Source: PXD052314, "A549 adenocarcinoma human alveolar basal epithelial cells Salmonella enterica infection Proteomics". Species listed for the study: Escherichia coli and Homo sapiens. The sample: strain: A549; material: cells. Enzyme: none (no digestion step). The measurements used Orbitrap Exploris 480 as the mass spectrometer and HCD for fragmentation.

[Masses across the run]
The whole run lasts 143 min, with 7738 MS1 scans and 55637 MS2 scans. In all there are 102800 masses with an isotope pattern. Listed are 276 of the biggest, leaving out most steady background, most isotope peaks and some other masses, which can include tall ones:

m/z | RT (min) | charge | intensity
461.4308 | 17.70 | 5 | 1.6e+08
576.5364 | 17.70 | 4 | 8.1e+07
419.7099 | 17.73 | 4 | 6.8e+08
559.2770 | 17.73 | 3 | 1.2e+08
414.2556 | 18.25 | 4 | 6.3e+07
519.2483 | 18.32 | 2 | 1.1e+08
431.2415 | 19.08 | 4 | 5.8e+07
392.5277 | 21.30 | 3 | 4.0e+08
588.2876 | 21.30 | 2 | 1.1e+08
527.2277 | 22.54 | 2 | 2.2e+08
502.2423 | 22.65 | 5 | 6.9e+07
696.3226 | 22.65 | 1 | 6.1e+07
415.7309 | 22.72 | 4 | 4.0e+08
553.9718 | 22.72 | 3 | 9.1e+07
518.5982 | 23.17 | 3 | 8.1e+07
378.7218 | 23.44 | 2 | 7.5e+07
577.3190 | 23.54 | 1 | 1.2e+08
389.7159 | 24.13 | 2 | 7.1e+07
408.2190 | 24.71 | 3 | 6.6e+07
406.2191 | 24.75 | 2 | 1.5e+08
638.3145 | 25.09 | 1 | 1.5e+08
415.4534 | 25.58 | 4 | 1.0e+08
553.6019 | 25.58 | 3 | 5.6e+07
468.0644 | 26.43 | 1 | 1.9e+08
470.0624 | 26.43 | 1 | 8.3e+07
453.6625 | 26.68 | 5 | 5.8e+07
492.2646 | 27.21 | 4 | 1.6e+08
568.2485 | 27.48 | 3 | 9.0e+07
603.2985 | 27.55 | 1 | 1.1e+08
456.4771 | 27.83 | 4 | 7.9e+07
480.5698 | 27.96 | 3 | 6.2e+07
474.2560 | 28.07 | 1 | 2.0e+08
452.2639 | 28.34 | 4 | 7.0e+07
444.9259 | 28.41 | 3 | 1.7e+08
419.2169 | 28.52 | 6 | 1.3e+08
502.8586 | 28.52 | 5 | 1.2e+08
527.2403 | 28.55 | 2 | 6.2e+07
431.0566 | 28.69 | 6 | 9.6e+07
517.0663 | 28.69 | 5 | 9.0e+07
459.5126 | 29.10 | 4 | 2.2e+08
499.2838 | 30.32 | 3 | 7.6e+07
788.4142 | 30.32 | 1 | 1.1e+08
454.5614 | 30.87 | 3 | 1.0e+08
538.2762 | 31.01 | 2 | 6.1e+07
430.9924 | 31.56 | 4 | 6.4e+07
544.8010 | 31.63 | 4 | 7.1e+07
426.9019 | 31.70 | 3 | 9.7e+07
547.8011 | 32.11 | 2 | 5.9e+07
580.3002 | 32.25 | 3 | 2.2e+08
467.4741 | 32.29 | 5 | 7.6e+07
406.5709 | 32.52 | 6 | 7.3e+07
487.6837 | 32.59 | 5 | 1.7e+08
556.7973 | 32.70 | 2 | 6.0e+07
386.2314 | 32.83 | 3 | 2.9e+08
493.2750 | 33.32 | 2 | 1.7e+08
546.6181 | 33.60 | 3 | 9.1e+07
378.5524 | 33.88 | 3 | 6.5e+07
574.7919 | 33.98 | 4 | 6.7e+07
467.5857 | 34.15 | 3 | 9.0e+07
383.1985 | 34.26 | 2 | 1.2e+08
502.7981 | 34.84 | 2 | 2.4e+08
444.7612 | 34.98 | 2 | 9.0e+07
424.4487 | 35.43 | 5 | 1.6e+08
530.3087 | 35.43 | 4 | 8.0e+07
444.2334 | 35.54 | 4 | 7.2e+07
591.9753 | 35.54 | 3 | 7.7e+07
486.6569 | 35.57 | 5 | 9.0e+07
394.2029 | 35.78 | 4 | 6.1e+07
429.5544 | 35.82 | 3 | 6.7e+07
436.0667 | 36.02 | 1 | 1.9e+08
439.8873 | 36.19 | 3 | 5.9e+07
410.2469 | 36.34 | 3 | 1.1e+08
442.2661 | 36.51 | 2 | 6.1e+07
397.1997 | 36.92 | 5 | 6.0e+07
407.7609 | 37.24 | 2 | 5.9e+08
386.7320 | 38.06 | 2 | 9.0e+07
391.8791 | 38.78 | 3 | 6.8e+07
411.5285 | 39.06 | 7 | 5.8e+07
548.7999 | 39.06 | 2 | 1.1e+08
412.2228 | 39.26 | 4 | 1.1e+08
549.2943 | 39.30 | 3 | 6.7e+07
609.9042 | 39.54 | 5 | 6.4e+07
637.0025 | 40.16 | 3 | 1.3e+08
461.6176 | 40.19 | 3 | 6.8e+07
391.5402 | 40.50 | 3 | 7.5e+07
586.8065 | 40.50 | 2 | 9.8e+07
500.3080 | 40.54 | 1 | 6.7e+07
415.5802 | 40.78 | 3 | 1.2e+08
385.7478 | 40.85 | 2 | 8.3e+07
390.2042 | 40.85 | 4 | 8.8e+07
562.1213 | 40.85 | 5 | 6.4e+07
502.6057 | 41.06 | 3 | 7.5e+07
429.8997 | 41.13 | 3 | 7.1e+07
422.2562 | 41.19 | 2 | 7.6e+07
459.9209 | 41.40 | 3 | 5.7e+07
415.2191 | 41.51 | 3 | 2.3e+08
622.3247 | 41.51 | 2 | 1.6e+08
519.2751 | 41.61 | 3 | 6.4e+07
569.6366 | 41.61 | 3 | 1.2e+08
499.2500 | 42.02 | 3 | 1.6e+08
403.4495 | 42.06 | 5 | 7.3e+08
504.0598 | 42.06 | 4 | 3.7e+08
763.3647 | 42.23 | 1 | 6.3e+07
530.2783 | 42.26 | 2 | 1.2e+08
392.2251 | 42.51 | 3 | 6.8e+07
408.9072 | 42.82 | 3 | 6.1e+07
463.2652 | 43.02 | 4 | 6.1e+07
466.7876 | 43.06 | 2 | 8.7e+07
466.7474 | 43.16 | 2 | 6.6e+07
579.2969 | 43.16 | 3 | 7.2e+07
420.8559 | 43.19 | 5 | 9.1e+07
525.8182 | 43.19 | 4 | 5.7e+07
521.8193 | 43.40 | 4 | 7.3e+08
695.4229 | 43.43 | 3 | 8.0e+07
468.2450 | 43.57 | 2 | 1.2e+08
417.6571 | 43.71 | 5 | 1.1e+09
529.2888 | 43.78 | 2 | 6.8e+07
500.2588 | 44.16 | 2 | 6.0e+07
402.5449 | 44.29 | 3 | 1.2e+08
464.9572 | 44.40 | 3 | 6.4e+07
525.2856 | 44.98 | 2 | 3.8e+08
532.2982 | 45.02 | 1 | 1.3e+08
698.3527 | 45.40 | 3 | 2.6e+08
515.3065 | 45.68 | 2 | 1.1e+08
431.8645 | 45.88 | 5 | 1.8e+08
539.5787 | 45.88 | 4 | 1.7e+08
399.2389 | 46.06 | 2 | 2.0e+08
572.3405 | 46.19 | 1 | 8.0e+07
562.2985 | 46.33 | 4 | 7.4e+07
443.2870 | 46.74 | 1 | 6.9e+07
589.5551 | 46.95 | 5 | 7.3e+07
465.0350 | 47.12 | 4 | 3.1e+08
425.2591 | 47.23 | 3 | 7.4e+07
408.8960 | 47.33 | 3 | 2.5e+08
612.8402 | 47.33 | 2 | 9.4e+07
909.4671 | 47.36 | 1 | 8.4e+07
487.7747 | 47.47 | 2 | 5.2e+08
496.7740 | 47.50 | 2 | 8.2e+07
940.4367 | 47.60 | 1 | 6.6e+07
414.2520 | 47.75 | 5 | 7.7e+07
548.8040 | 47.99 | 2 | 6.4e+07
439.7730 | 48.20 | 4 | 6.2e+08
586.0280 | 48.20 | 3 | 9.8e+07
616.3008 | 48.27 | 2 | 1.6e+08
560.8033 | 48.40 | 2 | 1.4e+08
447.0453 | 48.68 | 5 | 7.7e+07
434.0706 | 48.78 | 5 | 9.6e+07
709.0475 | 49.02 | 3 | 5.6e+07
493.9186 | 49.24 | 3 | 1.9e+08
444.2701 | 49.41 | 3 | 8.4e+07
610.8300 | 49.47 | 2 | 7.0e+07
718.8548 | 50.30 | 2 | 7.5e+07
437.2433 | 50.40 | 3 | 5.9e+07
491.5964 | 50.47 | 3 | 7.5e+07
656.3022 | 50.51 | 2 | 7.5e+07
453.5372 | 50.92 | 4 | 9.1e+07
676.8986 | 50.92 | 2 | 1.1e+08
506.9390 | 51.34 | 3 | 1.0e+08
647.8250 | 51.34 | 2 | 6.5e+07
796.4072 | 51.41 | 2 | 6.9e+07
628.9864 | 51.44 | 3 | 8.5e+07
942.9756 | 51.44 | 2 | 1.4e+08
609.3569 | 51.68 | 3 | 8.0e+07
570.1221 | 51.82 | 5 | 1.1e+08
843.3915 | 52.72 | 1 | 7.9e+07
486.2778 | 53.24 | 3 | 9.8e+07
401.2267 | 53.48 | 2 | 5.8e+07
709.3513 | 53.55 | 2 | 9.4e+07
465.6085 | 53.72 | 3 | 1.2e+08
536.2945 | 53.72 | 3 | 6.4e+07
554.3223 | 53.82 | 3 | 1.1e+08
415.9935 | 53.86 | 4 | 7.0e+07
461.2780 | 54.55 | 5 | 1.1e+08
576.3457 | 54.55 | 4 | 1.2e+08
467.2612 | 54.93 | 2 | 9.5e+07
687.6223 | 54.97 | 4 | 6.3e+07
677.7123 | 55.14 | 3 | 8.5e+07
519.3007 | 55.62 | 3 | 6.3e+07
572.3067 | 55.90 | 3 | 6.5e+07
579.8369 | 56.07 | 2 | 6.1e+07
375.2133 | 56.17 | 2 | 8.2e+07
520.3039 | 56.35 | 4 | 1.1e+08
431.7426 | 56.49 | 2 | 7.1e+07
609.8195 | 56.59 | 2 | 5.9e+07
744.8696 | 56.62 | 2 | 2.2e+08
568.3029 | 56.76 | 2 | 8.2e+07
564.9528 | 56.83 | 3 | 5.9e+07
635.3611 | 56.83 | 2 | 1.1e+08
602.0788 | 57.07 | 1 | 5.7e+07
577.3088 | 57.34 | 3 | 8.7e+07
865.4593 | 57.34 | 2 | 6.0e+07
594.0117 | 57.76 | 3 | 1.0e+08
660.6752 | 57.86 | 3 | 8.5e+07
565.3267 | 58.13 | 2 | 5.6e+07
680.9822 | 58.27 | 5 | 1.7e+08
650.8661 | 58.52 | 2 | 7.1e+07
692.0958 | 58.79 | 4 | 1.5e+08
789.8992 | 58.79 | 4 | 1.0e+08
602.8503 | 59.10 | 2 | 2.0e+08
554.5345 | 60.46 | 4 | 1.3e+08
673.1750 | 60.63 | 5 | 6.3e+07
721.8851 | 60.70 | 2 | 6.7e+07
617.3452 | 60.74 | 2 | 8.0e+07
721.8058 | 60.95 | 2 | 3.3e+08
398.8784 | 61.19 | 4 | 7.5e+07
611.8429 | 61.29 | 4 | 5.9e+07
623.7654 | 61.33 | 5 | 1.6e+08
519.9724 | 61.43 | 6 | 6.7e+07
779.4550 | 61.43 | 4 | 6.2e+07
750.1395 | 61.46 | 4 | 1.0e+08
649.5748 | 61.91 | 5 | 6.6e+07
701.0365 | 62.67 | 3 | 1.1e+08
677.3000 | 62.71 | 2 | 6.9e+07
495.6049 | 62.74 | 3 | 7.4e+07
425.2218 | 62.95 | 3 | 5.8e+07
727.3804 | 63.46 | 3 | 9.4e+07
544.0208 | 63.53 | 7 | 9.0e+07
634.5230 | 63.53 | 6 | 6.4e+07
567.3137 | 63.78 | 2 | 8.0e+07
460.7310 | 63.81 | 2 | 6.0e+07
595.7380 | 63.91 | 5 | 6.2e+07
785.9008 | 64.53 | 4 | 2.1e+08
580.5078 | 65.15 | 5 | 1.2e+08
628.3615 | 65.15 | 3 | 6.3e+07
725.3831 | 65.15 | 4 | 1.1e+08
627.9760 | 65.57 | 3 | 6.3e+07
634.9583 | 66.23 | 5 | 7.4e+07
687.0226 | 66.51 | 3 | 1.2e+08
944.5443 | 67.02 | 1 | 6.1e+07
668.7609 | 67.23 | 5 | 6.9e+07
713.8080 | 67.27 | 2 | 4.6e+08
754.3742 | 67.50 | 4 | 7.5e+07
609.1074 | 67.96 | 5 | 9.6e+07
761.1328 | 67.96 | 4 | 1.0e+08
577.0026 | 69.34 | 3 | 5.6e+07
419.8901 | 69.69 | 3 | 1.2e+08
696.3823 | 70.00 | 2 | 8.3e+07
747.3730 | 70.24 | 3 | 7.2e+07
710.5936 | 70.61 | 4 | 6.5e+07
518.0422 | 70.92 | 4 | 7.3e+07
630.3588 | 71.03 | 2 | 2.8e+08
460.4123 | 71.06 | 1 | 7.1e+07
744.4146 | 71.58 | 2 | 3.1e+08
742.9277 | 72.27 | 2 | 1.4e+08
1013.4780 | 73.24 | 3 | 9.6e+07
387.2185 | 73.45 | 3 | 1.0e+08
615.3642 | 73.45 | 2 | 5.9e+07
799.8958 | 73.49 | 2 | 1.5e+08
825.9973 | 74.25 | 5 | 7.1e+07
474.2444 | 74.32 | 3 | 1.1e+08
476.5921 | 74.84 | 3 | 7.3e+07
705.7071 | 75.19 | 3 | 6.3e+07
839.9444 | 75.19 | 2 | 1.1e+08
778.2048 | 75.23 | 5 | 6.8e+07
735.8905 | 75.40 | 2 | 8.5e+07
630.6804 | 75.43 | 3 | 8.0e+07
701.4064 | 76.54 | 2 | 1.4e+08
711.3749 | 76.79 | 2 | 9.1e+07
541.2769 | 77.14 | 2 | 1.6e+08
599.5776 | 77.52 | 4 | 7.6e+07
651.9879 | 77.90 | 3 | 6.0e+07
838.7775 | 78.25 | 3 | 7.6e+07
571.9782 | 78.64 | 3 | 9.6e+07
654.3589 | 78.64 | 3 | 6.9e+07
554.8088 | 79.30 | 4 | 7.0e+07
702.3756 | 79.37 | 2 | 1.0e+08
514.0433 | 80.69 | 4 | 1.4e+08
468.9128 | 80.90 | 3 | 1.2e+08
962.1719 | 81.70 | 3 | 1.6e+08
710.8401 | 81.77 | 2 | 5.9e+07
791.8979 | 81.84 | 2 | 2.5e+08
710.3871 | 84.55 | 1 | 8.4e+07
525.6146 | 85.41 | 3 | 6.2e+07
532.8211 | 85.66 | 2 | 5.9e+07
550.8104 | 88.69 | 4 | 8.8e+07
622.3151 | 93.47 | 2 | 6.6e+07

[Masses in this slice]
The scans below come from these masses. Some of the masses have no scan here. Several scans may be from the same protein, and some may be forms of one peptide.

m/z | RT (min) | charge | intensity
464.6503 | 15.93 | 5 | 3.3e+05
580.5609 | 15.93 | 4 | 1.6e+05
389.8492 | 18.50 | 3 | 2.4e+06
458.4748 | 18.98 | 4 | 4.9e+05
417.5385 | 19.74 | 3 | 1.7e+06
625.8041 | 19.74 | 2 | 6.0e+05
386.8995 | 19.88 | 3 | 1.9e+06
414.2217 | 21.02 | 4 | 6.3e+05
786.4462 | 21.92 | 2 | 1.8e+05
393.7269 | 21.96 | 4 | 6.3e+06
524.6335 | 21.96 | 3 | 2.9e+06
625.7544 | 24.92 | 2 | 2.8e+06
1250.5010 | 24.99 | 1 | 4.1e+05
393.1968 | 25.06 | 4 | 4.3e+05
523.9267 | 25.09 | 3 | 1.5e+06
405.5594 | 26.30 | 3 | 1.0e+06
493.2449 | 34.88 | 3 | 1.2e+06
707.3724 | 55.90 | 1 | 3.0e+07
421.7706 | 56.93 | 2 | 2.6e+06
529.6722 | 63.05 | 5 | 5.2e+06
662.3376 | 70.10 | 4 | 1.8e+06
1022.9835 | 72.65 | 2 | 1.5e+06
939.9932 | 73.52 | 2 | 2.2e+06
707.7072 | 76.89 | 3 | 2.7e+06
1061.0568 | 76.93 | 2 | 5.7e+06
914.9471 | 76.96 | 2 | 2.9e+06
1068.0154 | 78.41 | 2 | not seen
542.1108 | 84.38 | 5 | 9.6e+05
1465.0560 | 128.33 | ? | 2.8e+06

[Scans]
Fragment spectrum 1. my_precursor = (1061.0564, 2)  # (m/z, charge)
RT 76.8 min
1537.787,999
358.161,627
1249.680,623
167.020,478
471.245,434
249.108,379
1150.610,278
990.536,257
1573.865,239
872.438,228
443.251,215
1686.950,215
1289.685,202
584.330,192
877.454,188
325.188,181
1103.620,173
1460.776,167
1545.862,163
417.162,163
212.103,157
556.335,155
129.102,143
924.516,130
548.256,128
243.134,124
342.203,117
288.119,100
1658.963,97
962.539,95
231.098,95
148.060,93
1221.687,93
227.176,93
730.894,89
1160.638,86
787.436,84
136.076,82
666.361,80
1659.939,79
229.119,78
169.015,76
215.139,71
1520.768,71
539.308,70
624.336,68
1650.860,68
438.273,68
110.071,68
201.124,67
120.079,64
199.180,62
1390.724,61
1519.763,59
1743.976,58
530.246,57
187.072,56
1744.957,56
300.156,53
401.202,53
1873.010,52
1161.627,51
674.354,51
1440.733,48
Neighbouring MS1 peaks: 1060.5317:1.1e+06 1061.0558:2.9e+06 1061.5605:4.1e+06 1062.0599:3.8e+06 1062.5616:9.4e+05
What each peak is: 148.06 -> y1, 249.11 -> y2, 548.26 -> y5, 872.44 -> y8, 1440.73 -> y13, 1537.79 -> y14, 1650.86 -> y15, 243.13 -> b2, 358.16 -> b3, 471.25 -> b4, 584.33 -> b5, 924.52 -> b8, 1150.61 -> b10, 1249.68 -> b11, 1460.78 -> b13, 730.89 -> b13++, 1573.87 -> b14, 787.44 -> b14++, 1686.95 -> b15, 1743.98 -> b16, 1873.01 -> b17, 231.10 -> y2-H2O, 417.16 -> y4-H2O, 530.25 -> y5-H2O, 1519.76 -> y14-H2O, 1520.77 -> y14-NH3, 215.14 -> a2, 443.25 -> a4, 556.34 -> a5, 1221.69 -> a11, 1545.86 -> a14, 187.07 -> internal-GE, 199.18 -> internal-LL-CO, 201.12 -> internal-DL-CO, 212.10 -> internal-PN, 227.18 -> internal-LL, 229.12 -> internal-DL, 288.12 -> internal-GET, 300.16 -> internal-IGE, 325.19 -> internal-PNI, 342.20 -> internal-DLL, 401.20 -> internal-IGET, 438.27 -> internal-PNII, 624.34 -> internal-PNIIGE, 666.36 -> internal-PSRPEV
Assignment: LEDLLPSRPEVPNIIGETE - 0.99
Source protein: DnaJ homolog subfamily A member 2 (DNAJA2, O60884)

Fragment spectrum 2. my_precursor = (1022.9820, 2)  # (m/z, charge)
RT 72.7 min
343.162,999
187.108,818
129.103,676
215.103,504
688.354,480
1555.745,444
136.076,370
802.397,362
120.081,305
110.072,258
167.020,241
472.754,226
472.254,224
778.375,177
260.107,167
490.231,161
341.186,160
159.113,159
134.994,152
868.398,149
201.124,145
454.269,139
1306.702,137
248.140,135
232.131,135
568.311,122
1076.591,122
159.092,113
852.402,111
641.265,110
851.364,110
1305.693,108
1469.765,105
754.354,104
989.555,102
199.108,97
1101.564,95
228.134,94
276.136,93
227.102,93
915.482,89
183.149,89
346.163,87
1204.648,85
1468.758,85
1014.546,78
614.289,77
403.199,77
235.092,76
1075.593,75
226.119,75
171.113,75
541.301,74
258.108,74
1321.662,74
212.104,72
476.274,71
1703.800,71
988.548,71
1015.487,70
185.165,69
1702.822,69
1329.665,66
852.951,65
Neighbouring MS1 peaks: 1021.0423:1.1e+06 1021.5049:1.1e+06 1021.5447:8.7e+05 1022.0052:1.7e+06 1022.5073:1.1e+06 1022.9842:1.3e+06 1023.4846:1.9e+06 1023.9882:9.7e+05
What each peak is: 235.09 -> y2, 476.27 -> y4, 688.35 -> y6, 802.40 -> y7, 915.48 -> y8, 1101.56 -> y9, 1555.75 -> y13, 778.38 -> y13++, 1702.82 -> y14, 215.10 -> b2, 343.16 -> b3, 490.23 -> b4, 187.11 -> a2, 199.11 -> internal-PE-CO, 201.12 -> internal-LS, 212.10 -> internal-NP, 227.10 -> internal-PE, 228.13 -> internal-VQ, 248.14 -> internal-QF-CO, 276.14 -> internal-QF, 454.27 -> internal-PDKL, 472.25 -> internal-VQFP, 541.30 -> internal-PDKLS, 754.35 -> internal-PENNWI, 120.08 -> immonium F, 159.09 -> immonium W
Assignment: DVQFPENNWINPDKLSE - 0.99
Source protein: DnaJ homolog subfamily A member 2 (DNAJA2, O60884)

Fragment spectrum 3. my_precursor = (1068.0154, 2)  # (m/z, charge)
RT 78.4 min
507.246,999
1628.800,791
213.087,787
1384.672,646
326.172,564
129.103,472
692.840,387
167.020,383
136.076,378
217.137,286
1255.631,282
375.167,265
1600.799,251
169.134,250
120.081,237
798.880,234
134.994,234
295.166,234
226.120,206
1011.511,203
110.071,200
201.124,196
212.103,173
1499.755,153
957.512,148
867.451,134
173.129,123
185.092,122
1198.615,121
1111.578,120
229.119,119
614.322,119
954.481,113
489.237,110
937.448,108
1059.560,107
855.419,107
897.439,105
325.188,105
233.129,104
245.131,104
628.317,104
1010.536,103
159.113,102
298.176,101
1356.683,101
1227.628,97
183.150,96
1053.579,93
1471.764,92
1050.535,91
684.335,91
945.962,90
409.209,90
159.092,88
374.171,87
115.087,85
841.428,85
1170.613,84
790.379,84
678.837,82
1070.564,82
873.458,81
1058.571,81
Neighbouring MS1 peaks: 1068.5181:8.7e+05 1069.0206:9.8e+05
What each peak is: 295.17 -> y2, 507.25 -> y4, 937.45 -> y8, 945.96 -> y17++, 245.13 -> b2, 897.44 -> b8, 1010.54 -> b9, 1111.58 -> b10, 1198.62 -> b11, 1255.63 -> b12, 628.32 -> b12++, 1499.76 -> b14, 1628.80 -> b15, 489.24 -> y4-H2O, 217.14 -> a2, 1170.61 -> a11, 1471.76 -> a14, 1600.80 -> a15, 326.17 -> internal-PDL, 374.17 -> internal-PFE, 120.08 -> immonium F, 136.08 -> immonium Y
Assignment: LMPNGPMRITSGPFEPDLY - 0.99
Source protein: Proliferation-associated protein 2G4 (PA2G4, Q9UQ80)

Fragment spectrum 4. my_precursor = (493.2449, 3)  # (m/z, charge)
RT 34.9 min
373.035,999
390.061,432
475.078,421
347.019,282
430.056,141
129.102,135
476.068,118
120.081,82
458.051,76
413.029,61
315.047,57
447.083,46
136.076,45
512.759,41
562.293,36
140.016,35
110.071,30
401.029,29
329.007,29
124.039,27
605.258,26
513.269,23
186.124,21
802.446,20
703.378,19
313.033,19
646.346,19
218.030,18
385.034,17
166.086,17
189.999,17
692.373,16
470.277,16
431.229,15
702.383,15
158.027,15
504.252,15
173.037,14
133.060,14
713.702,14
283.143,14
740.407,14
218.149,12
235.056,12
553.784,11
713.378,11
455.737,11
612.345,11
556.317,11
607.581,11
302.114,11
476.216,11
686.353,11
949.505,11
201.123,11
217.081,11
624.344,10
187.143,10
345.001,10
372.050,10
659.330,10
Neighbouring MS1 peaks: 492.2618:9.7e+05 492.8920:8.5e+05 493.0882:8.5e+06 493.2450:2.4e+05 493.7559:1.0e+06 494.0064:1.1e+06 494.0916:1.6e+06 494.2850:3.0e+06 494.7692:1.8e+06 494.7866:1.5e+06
What each peak is: 218.15 -> y2, 646.35 -> y6, 476.22 -> b4, 605.26 -> b5, 201.12 -> y2-NH3
Assignment: KSEMEVQDAELKA - 0.90
Source protein: Proliferation-associated protein 2G4 (PA2G4, Q9UQ80)

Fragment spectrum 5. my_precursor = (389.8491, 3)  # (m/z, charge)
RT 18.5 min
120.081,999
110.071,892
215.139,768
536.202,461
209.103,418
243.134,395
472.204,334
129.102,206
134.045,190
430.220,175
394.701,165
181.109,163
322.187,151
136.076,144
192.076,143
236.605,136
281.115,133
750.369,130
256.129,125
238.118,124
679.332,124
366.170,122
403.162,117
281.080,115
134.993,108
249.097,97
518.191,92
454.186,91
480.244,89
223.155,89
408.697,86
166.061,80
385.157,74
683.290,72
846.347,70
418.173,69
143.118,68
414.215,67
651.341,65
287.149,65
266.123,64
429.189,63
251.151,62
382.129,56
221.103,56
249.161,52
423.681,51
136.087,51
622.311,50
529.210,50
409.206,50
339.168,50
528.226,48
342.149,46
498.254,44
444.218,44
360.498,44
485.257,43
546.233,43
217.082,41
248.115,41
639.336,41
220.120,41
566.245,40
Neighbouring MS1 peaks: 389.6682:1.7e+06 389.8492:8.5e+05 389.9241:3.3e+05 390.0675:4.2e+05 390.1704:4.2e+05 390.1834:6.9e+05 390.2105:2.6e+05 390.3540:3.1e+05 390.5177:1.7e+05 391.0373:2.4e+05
What each peak is: 134.05 -> y1, 281.12 -> y2, 418.17 -> y3, 546.23 -> y4, 683.29 -> y5, 342.15 -> y5++, 846.35 -> y6, 423.68 -> y6++, 366.17 -> y8+++, 209.10 -> b2, 322.19 -> b3, 485.26 -> b4, 622.31 -> b5, 750.37 -> b6, 444.22 -> b7++, 528.23 -> y4-H2O, 529.21 -> y4-NH3, 181.11 -> a2, 223.16 -> internal-HI-CO, 251.15 -> internal-HI, 266.12 -> internal-HQ, 414.22 -> internal-HIY, 429.19 -> internal-YHQ, 566.25 -> internal-YHQH, 110.07 -> immonium H, 120.08 -> immonium F, 136.08 -> immonium Y
Assignment: AHIYHQHFD - 0.99
Source protein: MOB kinase activator 1A (MOB1A, Q9H8S9) (or a close relative)

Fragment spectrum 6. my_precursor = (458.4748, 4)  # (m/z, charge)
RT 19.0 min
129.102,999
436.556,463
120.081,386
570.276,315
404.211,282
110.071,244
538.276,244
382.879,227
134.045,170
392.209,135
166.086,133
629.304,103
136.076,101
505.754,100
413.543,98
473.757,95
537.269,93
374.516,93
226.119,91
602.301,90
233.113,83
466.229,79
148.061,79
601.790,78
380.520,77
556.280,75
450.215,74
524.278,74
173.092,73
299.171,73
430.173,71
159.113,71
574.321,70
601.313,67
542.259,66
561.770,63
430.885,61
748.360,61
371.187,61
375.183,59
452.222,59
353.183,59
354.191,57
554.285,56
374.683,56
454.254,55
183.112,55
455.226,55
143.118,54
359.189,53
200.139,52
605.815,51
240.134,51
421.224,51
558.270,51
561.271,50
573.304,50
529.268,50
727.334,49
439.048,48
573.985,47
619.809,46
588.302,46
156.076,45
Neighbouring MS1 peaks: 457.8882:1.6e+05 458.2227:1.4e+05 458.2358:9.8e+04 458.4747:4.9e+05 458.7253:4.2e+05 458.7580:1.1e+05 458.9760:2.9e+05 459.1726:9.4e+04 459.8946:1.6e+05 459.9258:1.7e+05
What each peak is: 166.09 -> y1, 466.23 -> y4, 537.27 -> y5, 748.36 -> y7, 374.68 -> y7++, 601.79 -> y11++, 200.14 -> b2, 629.30 -> b5, 542.26 -> b9++, 183.11 -> b2-NH3, 601.31 -> a5, 430.17 -> internal-EYH, 455.23 -> internal-PDKN, 558.27 -> internal-KEYH, 110.07 -> immonium H, 120.08 -> immonium F, 136.08 -> immonium Y
Assignment: AKEYHPDKNPNAGDKF - 0.90
Source protein: DnaJ homolog subfamily A member 2 (DNAJA2, O60884)

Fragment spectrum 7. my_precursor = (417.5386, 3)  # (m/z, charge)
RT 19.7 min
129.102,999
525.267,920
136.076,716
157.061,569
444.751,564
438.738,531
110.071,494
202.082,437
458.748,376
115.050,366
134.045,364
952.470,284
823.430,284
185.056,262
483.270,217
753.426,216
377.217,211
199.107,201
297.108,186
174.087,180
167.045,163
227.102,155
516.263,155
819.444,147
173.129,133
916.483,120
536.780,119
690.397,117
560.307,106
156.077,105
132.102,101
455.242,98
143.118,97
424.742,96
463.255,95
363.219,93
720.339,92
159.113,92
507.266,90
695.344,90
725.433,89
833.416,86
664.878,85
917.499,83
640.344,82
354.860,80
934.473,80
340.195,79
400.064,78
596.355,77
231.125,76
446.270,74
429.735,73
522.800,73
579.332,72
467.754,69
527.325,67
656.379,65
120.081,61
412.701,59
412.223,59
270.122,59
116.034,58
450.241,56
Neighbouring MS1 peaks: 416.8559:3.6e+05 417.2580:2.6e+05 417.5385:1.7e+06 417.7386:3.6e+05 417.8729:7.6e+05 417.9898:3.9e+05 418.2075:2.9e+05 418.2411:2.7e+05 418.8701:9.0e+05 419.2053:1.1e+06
What each peak is: 134.05 -> y1, 297.11 -> y2, 823.43 -> y6, 412.22 -> y6++, 952.47 -> y7, 525.27 -> y8++, 202.08 -> b2, 116.03 -> y1-H2O, 516.26 -> y8-H2O++, 185.06 -> b2-NH3, 412.70 -> b7-NH3++, 174.09 -> a2, 640.34 -> internal-PEKRE, 753.43 -> internal-PEKREL, 136.08 -> immonium Y
Assignment: SNPEKRELYD - 0.99
Source protein: DnaJ homolog subfamily A member 2 (DNAJA2, O60884)

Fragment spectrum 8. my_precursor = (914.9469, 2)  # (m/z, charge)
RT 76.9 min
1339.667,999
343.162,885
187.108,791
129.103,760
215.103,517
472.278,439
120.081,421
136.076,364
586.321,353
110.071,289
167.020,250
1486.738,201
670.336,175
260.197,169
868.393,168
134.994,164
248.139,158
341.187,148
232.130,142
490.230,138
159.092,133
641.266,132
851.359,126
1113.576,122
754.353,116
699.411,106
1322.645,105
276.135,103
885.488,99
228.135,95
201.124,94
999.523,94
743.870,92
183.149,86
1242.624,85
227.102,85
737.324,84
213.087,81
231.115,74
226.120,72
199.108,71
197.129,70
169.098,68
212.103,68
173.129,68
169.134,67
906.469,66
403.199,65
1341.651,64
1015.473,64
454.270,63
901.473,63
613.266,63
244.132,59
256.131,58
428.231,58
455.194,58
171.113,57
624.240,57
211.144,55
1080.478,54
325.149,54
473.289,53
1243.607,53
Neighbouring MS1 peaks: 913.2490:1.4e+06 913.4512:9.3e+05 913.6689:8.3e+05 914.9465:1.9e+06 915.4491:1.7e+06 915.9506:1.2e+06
Relative to scan 2, this peptide measures about 216.07 Da lighter. Recurring here: that scan's b2, b3 and b4. Shifted by that mass: scan 2's y4 to 260.20 (y2 here), y6 to 472.28 (y4 here), y7 to 586.32 (y5 here), y8 to 699.41 (y6 here), y9 to 885.49 (y7 here).
What each peak is: 260.20 -> y2, 472.28 -> y4, 586.32 -> y5, 699.41 -> y6, 885.49 -> y7, 999.52 -> y8, 1113.58 -> y9, 1242.62 -> y10, 1339.67 -> y11, 670.34 -> y11++, 1486.74 -> y12, 743.87 -> y12++, 215.10 -> b2, 343.16 -> b3, 490.23 -> b4, 454.27 -> y4-H2O, 1322.65 -> y11-NH3, 325.15 -> b3-H2O, 187.11 -> a2, 199.11 -> internal-PE-CO, 212.10 -> internal-NP, 213.09 -> internal-PD, 227.10 -> internal-PE, 228.14 -> internal-VQ, 244.13 -> internal-DK, 248.14 -> internal-QF-CO, 276.14 -> internal-QF, 641.27 -> internal-PENNW, 754.35 -> internal-PENNWI, 120.08 -> immonium F, 159.09 -> immonium W
Assignment: DVQFPENNWINPDKL - 0.99
Source protein: DnaJ homolog subfamily A member 2 (DNAJA2, O60884)

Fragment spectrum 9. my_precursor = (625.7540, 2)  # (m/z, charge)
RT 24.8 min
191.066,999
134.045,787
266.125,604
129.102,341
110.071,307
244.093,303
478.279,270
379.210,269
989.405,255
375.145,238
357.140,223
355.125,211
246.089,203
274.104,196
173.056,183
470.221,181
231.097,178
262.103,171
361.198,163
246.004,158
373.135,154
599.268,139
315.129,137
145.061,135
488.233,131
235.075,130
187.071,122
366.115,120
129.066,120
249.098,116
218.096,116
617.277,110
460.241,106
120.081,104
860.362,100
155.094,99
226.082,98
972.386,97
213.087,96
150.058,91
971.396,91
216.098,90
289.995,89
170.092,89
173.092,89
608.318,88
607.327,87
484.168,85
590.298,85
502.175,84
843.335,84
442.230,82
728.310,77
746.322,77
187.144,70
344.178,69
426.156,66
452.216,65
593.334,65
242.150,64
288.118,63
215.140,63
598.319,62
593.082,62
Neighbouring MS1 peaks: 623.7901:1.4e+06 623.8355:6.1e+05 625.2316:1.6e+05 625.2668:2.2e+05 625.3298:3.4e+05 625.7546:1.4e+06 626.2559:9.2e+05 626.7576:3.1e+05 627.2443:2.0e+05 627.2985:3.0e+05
What each peak is: 134.05 -> y1, 191.07 -> y2, 262.10 -> y3, 145.06 -> b2, 274.10 -> b3, 488.23 -> b5, 617.28 -> b6, 746.32 -> b7, 860.36 -> b8, 989.41 -> b9, 173.06 -> y2-H2O, 244.09 -> y3-H2O, 373.14 -> y4-H2O, 357.14 -> b4-H2O, 470.22 -> b5-H2O, 599.27 -> b6-H2O, 728.31 -> b7-H2O, 843.34 -> b8-NH3, 971.40 -> b9-H2O, 972.39 -> b9-NH3, 460.24 -> a5, 129.07 -> internal-AG, 187.07 -> internal-GE, 187.14 -> internal-TL-CO, 213.09 -> internal-ET-H2O, 215.14 -> internal-TL, 231.10 -> internal-ET, 288.12 -> internal-GET, 315.13 -> internal-NEA, 344.18 -> internal-ETL, 502.18 -> internal-EENE
Assignment: SGETLEENEAGD - 0.99
Source protein: Proliferation-associated protein 2G4 (PA2G4, Q9UQ80)

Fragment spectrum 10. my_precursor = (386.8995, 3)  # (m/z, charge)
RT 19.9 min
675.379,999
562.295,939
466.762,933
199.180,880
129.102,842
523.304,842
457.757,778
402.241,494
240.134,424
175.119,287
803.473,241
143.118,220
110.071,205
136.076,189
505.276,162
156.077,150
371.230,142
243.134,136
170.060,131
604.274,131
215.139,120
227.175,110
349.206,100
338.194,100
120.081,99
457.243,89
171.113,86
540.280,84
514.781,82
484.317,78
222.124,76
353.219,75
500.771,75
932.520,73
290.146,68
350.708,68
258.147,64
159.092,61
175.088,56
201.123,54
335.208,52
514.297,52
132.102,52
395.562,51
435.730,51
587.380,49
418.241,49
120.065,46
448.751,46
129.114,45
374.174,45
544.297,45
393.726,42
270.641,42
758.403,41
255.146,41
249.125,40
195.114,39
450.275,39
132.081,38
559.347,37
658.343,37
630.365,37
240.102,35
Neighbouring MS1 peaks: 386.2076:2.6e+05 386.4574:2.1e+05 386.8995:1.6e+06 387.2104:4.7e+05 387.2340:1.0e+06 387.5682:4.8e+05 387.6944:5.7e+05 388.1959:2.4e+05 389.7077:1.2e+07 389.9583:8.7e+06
What each peak is: 175.12 -> y1, 290.15 -> y2, 418.24 -> y3, 505.28 -> y4, 562.30 -> y5, 675.38 -> y6, 338.19 -> y6++, 803.47 -> y7, 402.24 -> y7++, 932.52 -> y8, 466.76 -> y8++, 523.30 -> y9++, 349.21 -> y9+++, 227.18 -> b2, 484.32 -> b4, 371.23 -> b7++, 393.73 -> y7-NH3++, 457.76 -> y8-H2O++, 514.30 -> y9-H2O++, 199.18 -> a2, 143.12 -> internal-LG-CO, 171.11 -> internal-LG, 215.14 -> internal-IE-CO, 240.13 -> internal-EK-H2O, 243.13 -> internal-IE, 258.15 -> internal-EK, 129.11 -> immonium R
Assignment: LIEKLGSKDR - 0.99
Source protein: MOB kinase activator 1A (MOB1A, Q9H8S9)

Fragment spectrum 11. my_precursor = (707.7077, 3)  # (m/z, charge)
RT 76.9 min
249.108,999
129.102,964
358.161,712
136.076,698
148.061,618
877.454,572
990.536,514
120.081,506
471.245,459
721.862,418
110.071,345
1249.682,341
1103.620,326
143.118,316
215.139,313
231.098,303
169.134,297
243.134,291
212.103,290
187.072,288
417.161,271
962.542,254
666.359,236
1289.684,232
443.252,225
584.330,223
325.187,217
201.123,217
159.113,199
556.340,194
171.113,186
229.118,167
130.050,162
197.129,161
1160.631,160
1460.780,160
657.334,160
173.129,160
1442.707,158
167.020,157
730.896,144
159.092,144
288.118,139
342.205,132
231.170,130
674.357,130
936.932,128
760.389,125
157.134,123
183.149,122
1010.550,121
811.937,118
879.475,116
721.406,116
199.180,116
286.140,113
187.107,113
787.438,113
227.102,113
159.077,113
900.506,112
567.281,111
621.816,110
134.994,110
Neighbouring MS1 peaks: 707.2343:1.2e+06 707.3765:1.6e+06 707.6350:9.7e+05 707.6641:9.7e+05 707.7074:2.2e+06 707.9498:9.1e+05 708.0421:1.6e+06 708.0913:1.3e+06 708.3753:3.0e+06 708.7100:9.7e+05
Same neutral mass as scan 1, at another charge and at about the same time. Shared peaks include that scan's b4, b5, b11, b13, b13++, b14++, y1 and y2.
What each peak is: 148.06 -> y1, 249.11 -> y2, 243.13 -> b2, 358.16 -> b3, 471.25 -> b4, 584.33 -> b5, 1249.68 -> b11, 1460.78 -> b13, 730.90 -> b13++, 787.44 -> b14++, 130.05 -> y1-H2O, 231.10 -> y2-H2O, 417.16 -> y4-H2O, 760.39 -> y14-H2O++, 215.14 -> a2, 443.25 -> a4, 288.12 -> internal-GET, 325.19 -> internal-PNI, 342.21 -> internal-DLL, 666.36 -> internal-PSRPEV
Assignment: LEDLLPSRPEVPNIIGETE - 0.99
Source protein: DnaJ homolog subfamily A member 2 (DNAJA2, O60884)

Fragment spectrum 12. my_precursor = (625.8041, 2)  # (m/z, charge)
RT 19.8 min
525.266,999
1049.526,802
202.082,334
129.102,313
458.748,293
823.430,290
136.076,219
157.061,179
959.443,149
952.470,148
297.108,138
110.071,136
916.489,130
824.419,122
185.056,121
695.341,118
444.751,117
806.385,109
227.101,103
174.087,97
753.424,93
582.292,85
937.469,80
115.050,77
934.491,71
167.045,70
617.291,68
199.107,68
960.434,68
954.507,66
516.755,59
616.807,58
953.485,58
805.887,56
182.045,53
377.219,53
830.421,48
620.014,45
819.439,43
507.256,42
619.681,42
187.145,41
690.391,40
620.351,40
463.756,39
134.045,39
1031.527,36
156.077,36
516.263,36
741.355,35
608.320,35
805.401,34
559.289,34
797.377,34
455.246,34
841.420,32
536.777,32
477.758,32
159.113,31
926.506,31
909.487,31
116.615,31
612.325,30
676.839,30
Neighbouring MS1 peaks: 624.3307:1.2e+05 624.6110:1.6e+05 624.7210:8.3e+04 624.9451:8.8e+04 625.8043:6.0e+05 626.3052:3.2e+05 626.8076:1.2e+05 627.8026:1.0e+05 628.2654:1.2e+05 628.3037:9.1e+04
Same neutral mass as scan 7, at another charge and at about the same time. The peaks in common include scan 7's b2, y1, y2, y6, y7 and y8++.
What each peak is: 134.05 -> y1, 297.11 -> y2, 695.34 -> y5, 823.43 -> y6, 952.47 -> y7, 1049.53 -> y8, 525.27 -> y8++, 582.29 -> y9++, 202.08 -> b2, 841.42 -> b7, 954.51 -> b8, 477.76 -> b8++, 559.29 -> b9++, 1031.53 -> y8-H2O, 516.26 -> y8-H2O++, 516.76 -> y8-NH3++, 185.06 -> b2-NH3, 937.47 -> b8-NH3, 174.09 -> a2, 926.51 -> a8, 616.81 -> p-H2O++, 617.29 -> p-NH3++, 199.11 -> internal-PE-CO, 227.10 -> internal-PE, 753.42 -> internal-PEKREL, 136.08 -> immonium Y
Assignment: SNPEKRELYD - 0.99
Source protein: DnaJ homolog subfamily A member 2 (DNAJA2, O60884)

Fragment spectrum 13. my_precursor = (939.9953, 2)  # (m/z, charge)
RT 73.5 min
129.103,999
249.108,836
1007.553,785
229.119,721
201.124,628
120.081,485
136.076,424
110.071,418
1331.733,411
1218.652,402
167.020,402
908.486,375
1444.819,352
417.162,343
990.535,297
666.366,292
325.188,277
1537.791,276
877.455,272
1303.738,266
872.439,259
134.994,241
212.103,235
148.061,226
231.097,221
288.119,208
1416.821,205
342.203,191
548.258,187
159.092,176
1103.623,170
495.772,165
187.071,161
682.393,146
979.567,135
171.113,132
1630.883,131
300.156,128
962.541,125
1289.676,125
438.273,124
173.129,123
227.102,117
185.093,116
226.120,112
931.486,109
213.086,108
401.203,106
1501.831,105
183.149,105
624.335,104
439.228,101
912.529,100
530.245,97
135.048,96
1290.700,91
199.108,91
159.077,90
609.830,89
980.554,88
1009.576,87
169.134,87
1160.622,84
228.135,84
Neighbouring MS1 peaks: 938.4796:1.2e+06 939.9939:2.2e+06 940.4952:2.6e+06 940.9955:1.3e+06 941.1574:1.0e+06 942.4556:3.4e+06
Relative to scan 1, this peptide measures about 242.12 Da lighter. The peaks in common include that scan's y1, y2, y5, y8 and y14. Shifted by that mass: scan 1's b4 to 229.12 (b2 here), b5 to 342.20 (b3 here), b8 to 682.39 (b6 here), b10 to 908.49 (b8 here), b11 to 1007.55 (b9 here).
What each peak is: 148.06 -> y1, 249.11 -> y2, 548.26 -> y5, 872.44 -> y8, 1537.79 -> y14, 229.12 -> b2, 342.20 -> b3, 682.39 -> b6, 908.49 -> b8, 1007.55 -> b9, 1218.65 -> b11, 609.83 -> b11++, 1331.73 -> b12, 666.37 -> b12++, 1444.82 -> b13, 1501.83 -> b14, 1630.88 -> b15, 231.10 -> y2-H2O, 417.16 -> y4-H2O, 530.25 -> y5-H2O, 990.54 -> b9-NH3, 495.77 -> b9-NH3++, 201.12 -> a2, 1303.74 -> a12, 1416.82 -> a13, 931.49 -> p-NH3++, 159.08 -> internal-GE-CO, 171.11 -> internal-IG, 185.09 -> internal-PS, 187.07 -> internal-GE, 199.11 -> internal-PE-CO, 212.10 -> internal-PN, 227.10 -> internal-PE, 228.14 -> internal-NI, 288.12 -> internal-GET, 300.16 -> internal-IGE, 325.19 -> internal-PNI, 401.20 -> internal-IGET, 438.27 -> internal-PNII, 624.34 -> internal-PNIIGE
Assignment: DLLPSRPEVPNIIGETE - 0.99
Source protein: DnaJ homolog subfamily A member 2 (DNAJA2, O60884)

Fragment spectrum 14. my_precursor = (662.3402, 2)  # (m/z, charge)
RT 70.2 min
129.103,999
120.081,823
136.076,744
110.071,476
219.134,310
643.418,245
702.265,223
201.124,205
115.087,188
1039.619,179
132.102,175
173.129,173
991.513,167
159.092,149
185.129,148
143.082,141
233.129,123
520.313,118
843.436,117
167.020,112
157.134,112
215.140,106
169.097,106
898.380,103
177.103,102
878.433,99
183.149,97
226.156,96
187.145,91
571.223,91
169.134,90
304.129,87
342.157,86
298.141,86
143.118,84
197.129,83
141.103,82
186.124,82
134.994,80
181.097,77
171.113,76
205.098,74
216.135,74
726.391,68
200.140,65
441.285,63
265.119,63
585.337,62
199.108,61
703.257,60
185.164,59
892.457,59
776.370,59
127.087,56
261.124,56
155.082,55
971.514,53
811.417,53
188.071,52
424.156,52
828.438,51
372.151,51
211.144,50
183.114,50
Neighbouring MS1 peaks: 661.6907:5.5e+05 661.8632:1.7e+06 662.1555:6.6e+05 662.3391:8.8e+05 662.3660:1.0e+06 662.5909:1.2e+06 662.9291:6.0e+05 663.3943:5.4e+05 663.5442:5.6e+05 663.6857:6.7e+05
What each peak is: none made
Assignment: no confident match

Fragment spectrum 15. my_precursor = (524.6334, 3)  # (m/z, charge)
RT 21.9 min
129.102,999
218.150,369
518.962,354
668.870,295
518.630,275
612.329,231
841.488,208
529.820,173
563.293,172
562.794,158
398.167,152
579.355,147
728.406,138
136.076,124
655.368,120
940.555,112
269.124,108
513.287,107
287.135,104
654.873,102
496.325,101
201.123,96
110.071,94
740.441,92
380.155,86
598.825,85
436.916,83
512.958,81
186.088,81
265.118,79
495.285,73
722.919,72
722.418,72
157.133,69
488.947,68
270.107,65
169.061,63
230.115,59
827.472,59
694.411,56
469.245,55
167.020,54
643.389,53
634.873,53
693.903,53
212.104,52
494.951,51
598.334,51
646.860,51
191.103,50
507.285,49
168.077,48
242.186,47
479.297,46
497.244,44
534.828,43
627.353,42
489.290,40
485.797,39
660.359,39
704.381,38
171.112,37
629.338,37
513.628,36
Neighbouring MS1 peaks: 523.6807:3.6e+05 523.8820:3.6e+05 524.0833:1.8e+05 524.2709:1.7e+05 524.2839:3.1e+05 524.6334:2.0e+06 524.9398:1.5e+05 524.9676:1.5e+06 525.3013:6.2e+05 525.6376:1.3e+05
What each peak is: 218.15 -> y2, 479.30 -> y9++, 529.82 -> y10++, 579.36 -> y11++, 643.39 -> y12++, 693.90 -> y13++, 722.42 -> y14++, 186.09 -> b2, 287.14 -> b3, 201.12 -> y2-NH3, 940.56 -> y9-NH3, 634.87 -> y12-NH3++, 168.08 -> b2-H2O, 169.06 -> b2-NH3, 269.12 -> b3-H2O, 270.11 -> b3-NH3, 398.17 -> b4-NH3, 562.79 -> b11-H2O++, 612.33 -> b12-H2O++, 668.87 -> b13-H2O++, 518.63 -> p-H2O+++, 518.96 -> p-NH3+++, 212.10 -> internal-TQ-H2O, 230.12 -> internal-TQ, 242.19 -> internal-IK, 563.29 -> b11-H2O++ M+1, 722.92 -> y14++ M+1
Assignment: QGTQVTGRKADVIKA - 0.99
Source protein: Proliferation-associated protein 2G4 (PA2G4, Q9UQ80)

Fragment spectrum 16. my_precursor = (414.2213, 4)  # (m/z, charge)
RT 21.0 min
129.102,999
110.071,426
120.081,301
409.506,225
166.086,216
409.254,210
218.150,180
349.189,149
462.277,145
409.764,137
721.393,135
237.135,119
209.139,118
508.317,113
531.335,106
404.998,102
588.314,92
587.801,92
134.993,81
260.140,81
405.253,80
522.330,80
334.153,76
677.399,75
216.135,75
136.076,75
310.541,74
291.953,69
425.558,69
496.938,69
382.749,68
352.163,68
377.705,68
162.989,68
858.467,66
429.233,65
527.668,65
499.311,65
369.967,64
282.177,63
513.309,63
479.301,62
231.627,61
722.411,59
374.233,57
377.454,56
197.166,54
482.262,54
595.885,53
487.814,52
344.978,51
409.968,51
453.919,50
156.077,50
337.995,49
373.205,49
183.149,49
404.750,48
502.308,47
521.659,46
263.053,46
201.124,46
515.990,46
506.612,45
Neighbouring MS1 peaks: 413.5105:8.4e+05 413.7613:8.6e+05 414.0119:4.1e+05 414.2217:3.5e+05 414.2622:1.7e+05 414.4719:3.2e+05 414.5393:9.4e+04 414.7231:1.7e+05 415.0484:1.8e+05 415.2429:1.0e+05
What each peak is: 166.09 -> y1, 721.39 -> y6, 858.47 -> y7, 373.21 -> y9+++, 587.80 -> y10++, 237.14 -> b2, 352.16 -> b3, 425.56 -> b11+++, 496.94 -> b13+++, 334.15 -> b3-H2O, 231.63 -> b4-H2O++, 260.14 -> b5-H2O++, 209.14 -> a2, 409.97 -> p-NH3++++, 110.07 -> immonium H, 120.08 -> immonium F
Assignment: HVDKGMKHGQRITF - 0.99
Source protein: DnaJ homolog subfamily A member 2 (DNAJA2, O60884)

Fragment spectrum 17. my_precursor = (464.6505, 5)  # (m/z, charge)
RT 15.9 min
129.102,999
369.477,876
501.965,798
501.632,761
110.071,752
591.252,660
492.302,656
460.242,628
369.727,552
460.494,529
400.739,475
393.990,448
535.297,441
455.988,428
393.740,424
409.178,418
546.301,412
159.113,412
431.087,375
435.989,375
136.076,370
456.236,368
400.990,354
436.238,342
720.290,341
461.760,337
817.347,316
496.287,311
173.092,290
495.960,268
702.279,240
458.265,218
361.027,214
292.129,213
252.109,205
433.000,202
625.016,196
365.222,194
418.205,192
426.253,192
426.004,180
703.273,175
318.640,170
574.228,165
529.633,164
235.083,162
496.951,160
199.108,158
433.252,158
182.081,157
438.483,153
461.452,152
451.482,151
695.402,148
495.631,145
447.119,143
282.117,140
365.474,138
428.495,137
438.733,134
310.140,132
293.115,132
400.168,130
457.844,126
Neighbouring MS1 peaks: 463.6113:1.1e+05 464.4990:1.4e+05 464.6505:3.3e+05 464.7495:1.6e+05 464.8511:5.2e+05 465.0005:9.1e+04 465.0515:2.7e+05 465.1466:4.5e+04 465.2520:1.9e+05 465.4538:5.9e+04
What each peak is: 182.08 -> y1, 310.14 -> y2, 591.25 -> y5, 720.29 -> y6, 817.35 -> y7, 409.18 -> y7++, 418.21 -> b4, 546.30 -> b5, 461.76 -> b8++, 695.40 -> b12++, 501.63 -> b13+++, 625.02 -> b17+++, 292.13 -> y2-H2O, 293.12 -> y2-NH3, 574.23 -> y5-NH3, 702.28 -> y6-H2O, 703.27 -> y6-NH3, 110.07 -> immonium H, 136.08 -> immonium Y, 501.97 -> b13+++ M+1
Assignment: SRSSKTFKPKKNIPEGSHQY - 0.99
Source protein: MOB kinase activator 1A (MOB1A, Q9H8S9) (or a close relative)

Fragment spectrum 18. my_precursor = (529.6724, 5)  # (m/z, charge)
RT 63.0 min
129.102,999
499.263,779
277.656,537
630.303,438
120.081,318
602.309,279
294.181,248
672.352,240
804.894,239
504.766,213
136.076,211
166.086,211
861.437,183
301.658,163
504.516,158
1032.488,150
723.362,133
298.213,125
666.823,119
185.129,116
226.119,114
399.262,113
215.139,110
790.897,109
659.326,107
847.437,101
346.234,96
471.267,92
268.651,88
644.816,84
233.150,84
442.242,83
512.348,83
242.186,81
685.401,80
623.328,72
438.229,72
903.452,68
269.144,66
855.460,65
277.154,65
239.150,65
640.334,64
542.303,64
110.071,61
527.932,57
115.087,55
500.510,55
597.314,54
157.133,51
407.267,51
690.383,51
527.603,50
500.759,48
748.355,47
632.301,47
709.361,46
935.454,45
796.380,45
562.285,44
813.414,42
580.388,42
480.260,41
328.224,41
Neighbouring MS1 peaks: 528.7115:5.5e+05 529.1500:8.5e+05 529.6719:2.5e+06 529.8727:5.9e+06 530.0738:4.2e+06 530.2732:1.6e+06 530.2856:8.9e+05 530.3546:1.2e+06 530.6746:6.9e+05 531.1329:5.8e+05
What each peak is: 166.09 -> y1, 294.18 -> y2, 407.27 -> y3, 855.46 -> y7, 597.31 -> y14+++, 672.35 -> y16+++, 442.24 -> b4, 499.26 -> b5, 630.30 -> b6, 644.82 -> b11++, 277.15 -> y2-NH3, 239.15 -> b2-NH3, 120.08 -> b2-NH3++, 471.27 -> a5, 602.31 -> a6, 659.33 -> internal-PQYRN, 136.08 -> immonium Y
Assignment: VRGEGMPQYRNPFEKGDLYIKF - 0.90
Source protein: DnaJ homolog subfamily A member 2 (DNAJA2, O60884)

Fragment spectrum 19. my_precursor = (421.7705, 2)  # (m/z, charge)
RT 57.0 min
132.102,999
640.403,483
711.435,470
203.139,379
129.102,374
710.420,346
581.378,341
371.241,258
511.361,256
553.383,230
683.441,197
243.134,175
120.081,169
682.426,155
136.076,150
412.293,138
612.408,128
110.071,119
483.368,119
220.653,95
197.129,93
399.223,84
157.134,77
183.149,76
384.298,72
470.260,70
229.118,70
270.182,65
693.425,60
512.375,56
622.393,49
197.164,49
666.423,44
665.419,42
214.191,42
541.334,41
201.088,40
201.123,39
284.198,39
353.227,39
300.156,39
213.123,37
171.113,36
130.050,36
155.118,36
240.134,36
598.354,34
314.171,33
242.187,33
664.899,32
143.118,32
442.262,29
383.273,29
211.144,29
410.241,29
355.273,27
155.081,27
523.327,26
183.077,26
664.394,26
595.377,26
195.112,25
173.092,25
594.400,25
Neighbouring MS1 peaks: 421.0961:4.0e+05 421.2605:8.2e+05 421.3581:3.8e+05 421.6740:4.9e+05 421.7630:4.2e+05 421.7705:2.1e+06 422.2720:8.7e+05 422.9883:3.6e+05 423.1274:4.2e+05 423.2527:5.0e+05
What each peak is: 132.10 -> y1, 203.14 -> y2, 242.19 -> b2, 412.29 -> b4, 511.36 -> b5, 640.40 -> b6, 711.44 -> b7, 314.17 -> y3-H2O, 622.39 -> b6-H2O, 693.43 -> b7-H2O, 214.19 -> a2, 384.30 -> a4, 483.37 -> a5, 612.41 -> a6, 683.44 -> a7, 270.18 -> internal-GLV, 284.20 -> internal-IGL, 300.16 -> internal-VEA, 399.22 -> internal-GLVE
Assignment: KIGLVEAL - 0.90
Source protein: DnaJ homolog subfamily A member 2 (DNAJA2, O60884)

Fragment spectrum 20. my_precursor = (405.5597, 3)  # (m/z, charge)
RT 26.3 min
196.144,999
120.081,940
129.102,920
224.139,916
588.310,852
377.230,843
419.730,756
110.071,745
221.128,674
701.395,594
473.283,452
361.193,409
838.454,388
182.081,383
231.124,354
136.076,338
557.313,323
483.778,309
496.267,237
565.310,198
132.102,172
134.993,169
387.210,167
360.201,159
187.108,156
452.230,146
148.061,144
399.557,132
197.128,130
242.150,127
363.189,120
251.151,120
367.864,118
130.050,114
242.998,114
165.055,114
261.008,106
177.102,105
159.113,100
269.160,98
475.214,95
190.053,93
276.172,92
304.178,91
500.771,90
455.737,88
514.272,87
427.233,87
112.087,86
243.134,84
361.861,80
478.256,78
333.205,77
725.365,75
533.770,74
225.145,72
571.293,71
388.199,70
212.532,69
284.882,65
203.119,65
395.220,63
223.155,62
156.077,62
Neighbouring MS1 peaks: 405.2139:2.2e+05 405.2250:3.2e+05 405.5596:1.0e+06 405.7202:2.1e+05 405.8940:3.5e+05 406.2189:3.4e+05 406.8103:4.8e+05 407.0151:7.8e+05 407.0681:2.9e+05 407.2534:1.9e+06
What each peak is: 132.10 -> y1, 473.28 -> y4, 588.31 -> y5, 701.40 -> y6, 838.45 -> y7, 419.73 -> y7++, 483.78 -> y8++, 557.31 -> y9++, 478.26 -> b8++, 242.15 -> y2-H2O, 243.13 -> y2-NH3, 496.27 -> b4-H2O, 725.37 -> b6-NH3, 533.77 -> b9-NH3++, 221.13 -> a2, 399.56 -> p-H2O+++, 223.16 -> internal-HL-CO, 251.15 -> internal-HL, 276.17 -> internal-FK, 110.07 -> immonium H, 112.09 -> immonium R-NH3, 120.08 -> immonium F
Assignment: TFKHLDGRQI - 0.99
Source protein: DnaJ homolog subfamily A member 2 (DNAJA2, O60884)

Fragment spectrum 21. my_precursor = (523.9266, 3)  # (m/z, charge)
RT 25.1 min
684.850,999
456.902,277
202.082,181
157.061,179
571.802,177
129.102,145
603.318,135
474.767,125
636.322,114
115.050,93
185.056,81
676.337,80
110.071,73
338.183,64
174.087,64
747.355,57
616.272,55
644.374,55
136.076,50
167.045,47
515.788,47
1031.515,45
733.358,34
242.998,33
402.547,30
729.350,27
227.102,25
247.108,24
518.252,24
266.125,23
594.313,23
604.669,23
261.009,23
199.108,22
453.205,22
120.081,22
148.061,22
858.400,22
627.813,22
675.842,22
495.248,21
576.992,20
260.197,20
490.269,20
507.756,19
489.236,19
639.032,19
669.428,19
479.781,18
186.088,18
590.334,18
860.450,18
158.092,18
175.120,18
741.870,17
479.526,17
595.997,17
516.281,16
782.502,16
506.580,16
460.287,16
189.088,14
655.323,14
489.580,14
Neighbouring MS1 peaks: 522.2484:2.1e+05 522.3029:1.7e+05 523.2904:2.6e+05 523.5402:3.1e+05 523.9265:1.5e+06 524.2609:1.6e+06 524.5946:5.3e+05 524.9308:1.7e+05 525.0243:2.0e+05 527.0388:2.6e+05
Relative to scan 7, the neutral mass is about 319.16 Da heavier. Shared peaks include that scan's b2. Moved by the same mass, divided by the ion's charge: scan 7's y1 to 453.21 (y3 here), y2 to 616.27 (y4 here), y6++ to 571.80 (y8++ here), y8++ to 684.85 (y10++ here).
What each peak is: 338.18 -> y2, 453.21 -> y3, 616.27 -> y4, 729.35 -> y5, 858.40 -> y6, 507.76 -> y7++, 571.80 -> y8++, 636.32 -> y9++, 684.85 -> y10++, 456.90 -> y10+++, 741.87 -> y11++, 202.08 -> b2, 627.81 -> y9-NH3++, 675.84 -> y10-H2O++, 676.34 -> y10-NH3++, 733.36 -> y11-NH3++, 185.06 -> b2-NH3, 174.09 -> a2, 518.25 -> p-NH3+++, 199.11 -> internal-PE-CO, 227.10 -> internal-PE, 136.08 -> immonium Y
Assignment: SNPEKRELYDRY - 0.99
Source protein: DnaJ homolog subfamily A member 2 (DNAJA2, O60884)

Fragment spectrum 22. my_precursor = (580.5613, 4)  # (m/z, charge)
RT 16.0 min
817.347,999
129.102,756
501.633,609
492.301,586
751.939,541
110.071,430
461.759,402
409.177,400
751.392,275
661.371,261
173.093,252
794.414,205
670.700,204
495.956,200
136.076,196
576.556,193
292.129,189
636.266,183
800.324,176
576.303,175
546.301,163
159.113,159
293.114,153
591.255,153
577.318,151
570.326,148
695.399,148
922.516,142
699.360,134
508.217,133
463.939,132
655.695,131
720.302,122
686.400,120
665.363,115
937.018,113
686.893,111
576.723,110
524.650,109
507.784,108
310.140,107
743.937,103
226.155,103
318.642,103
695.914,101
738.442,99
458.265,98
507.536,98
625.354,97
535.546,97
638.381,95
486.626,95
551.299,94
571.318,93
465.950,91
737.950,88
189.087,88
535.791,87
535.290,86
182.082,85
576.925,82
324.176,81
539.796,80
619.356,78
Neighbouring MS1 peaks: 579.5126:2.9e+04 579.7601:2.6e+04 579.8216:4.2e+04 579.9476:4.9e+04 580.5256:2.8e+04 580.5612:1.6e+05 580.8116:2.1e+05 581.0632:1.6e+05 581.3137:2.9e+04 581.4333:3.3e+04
The same neutral mass as scan 17, at another charge and at about the same time. Recurring here: that scan's b12++, b13+++, y1, y2, y5, y6, y7 and y7++.
What each peak is: 182.08 -> y1, 310.14 -> y2, 591.26 -> y5, 720.30 -> y6, 817.35 -> y7, 409.18 -> y7++, 699.36 -> y12++, 546.30 -> b5, 324.18 -> b6++, 794.41 -> b7, 922.52 -> b8, 461.76 -> b8++, 638.38 -> b11++, 695.40 -> b12++, 463.94 -> b12+++, 751.94 -> b13++, 501.63 -> b13+++, 937.02 -> b17++, 670.70 -> b18+++, 292.13 -> y2-H2O, 293.11 -> y2-NH3, 800.32 -> y7-NH3, 686.40 -> b12-H2O++, 686.89 -> b12-NH3++, 576.30 -> p-NH3++++, 226.16 -> internal-KP, 508.22 -> internal-PEGSH, 110.07 -> immonium H, 136.08 -> immonium Y, 576.56 -> p-NH3++++ M+1
Assignment: SRSSKTFKPKKNIPEGSHQY - 0.99
Source protein: MOB kinase activator 1A (MOB1A, Q9H8S9) (or a close relative)

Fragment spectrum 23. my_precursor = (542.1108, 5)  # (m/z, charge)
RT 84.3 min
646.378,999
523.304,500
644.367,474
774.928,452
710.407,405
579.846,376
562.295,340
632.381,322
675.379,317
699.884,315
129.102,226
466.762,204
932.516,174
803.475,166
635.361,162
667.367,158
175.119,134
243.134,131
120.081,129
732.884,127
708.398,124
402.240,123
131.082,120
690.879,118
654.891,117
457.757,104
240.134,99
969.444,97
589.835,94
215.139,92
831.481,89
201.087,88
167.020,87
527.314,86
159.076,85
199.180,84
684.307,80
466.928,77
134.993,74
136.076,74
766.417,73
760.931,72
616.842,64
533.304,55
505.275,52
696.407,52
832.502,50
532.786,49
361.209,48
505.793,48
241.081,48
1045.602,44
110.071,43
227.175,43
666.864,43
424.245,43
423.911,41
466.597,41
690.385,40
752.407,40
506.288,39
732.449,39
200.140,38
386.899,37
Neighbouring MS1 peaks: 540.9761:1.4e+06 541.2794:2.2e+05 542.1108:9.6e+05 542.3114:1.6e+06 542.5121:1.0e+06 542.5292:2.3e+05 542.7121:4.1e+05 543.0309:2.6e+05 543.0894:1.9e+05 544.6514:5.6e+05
Against scan 10, this peptide measures about 1547.84 Da heavier. Recurring here: that scan's y4, y5, y6, y7, y7++, y8, y8++ and y9++.
What each peak is: 175.12 -> y1, 505.28 -> y4, 562.30 -> y5, 675.38 -> y6, 803.48 -> y7, 402.24 -> y7++, 932.52 -> y8, 466.76 -> y8++, 1045.60 -> y9, 523.30 -> y9++, 579.85 -> y10++, 386.90 -> y10+++, 644.37 -> y11++, 708.40 -> y12++, 505.79 -> b8++, 361.21 -> b9+++, 589.84 -> b10++, 646.38 -> b11++, 710.41 -> b12++, 774.93 -> b13++, 635.36 -> b16+++, 457.76 -> y8-H2O++, 699.88 -> y12-NH3++, 766.42 -> b13-NH3++, 200.14 -> a2, 199.18 -> internal-LI-CO, 215.14 -> internal-EL-CO, 227.18 -> internal-LI, 243.13 -> internal-EL
Assignment: NLIDRRELAPLQELIEKLGSKDR - 0.99
Source protein: MOB kinase activator 1A (MOB1A, Q9H8S9)

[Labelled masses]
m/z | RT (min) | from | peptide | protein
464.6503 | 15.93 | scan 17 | SRSSKTFKPKKNIPEGSHQY | MOB1A (or a close relative)
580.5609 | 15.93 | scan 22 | SRSSKTFKPKKNIPEGSHQY | MOB1A (or a close relative)
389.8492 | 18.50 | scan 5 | AHIYHQHFD | MOB1A (or a close relative)
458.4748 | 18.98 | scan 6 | AKEYHPDKNPNAGDKF | DNAJA2
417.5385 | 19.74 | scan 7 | SNPEKRELYD | DNAJA2
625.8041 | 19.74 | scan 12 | SNPEKRELYD | DNAJA2
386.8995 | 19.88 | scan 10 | LIEKLGSKDR | MOB1A
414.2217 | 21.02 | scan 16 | HVDKGMKHGQRITF | DNAJA2
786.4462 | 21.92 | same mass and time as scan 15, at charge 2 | QGTQVTGRKADVIKA | PA2G4
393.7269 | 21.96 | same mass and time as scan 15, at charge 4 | QGTQVTGRKADVIKA | PA2G4
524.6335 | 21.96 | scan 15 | QGTQVTGRKADVIKA | PA2G4
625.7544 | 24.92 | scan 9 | SGETLEENEAGD | PA2G4
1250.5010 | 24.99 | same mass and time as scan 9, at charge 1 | SGETLEENEAGD | PA2G4
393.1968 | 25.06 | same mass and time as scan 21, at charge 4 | SNPEKRELYDRY | DNAJA2
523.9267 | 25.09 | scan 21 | SNPEKRELYDRY | DNAJA2
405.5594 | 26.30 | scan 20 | TFKHLDGRQI | DNAJA2
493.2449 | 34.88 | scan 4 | KSEMEVQDAELKA | PA2G4
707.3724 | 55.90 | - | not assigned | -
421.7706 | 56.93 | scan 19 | KIGLVEAL | DNAJA2
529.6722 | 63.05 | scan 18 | VRGEGMPQYRNPFEKGDLYIKF | DNAJA2
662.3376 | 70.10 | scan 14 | not assigned | -
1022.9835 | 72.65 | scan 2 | DVQFPENNWINPDKLSE | DNAJA2
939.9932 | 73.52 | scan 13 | DLLPSRPEVPNIIGETE | DNAJA2
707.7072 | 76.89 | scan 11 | LEDLLPSRPEVPNIIGETE | DNAJA2
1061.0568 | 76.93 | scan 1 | LEDLLPSRPEVPNIIGETE | DNAJA2
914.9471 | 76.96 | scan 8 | DVQFPENNWINPDKL | DNAJA2
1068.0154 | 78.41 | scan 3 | LMPNGPMRITSGPFEPDLY | PA2G4
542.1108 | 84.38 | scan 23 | NLIDRRELAPLQELIEKLGSKDR | MOB1A
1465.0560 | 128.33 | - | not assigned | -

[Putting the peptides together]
- Scans 1, 2, 6, 7, 8, 11, 12, 13, 16, 18, 19, 20 and 21: 11 peptides of DnaJ homolog subfamily A member 2 (DNAJA2, O60884). These scans cover residues 32-47, 58-69, 220-233, 272-279, 285-294 and 312-369 of its 412 residues.
- Scans 3, 4, 9 and 15: 4 peptides of Proliferation-associated protein 2G4 (PA2G4, Q9UQ80). These scans cover residues 131-145, 325-356 and 383-394 of its 394 residues.
- Scans 5, 10, 17, 22 and 23: 4 peptides of MOB kinase activator 1A (MOB1A, Q9H8S9). These scans cover residues 7-26, 160-168 and 194-216 of its 216 residues. 2 of the peptides could also come from a close relative.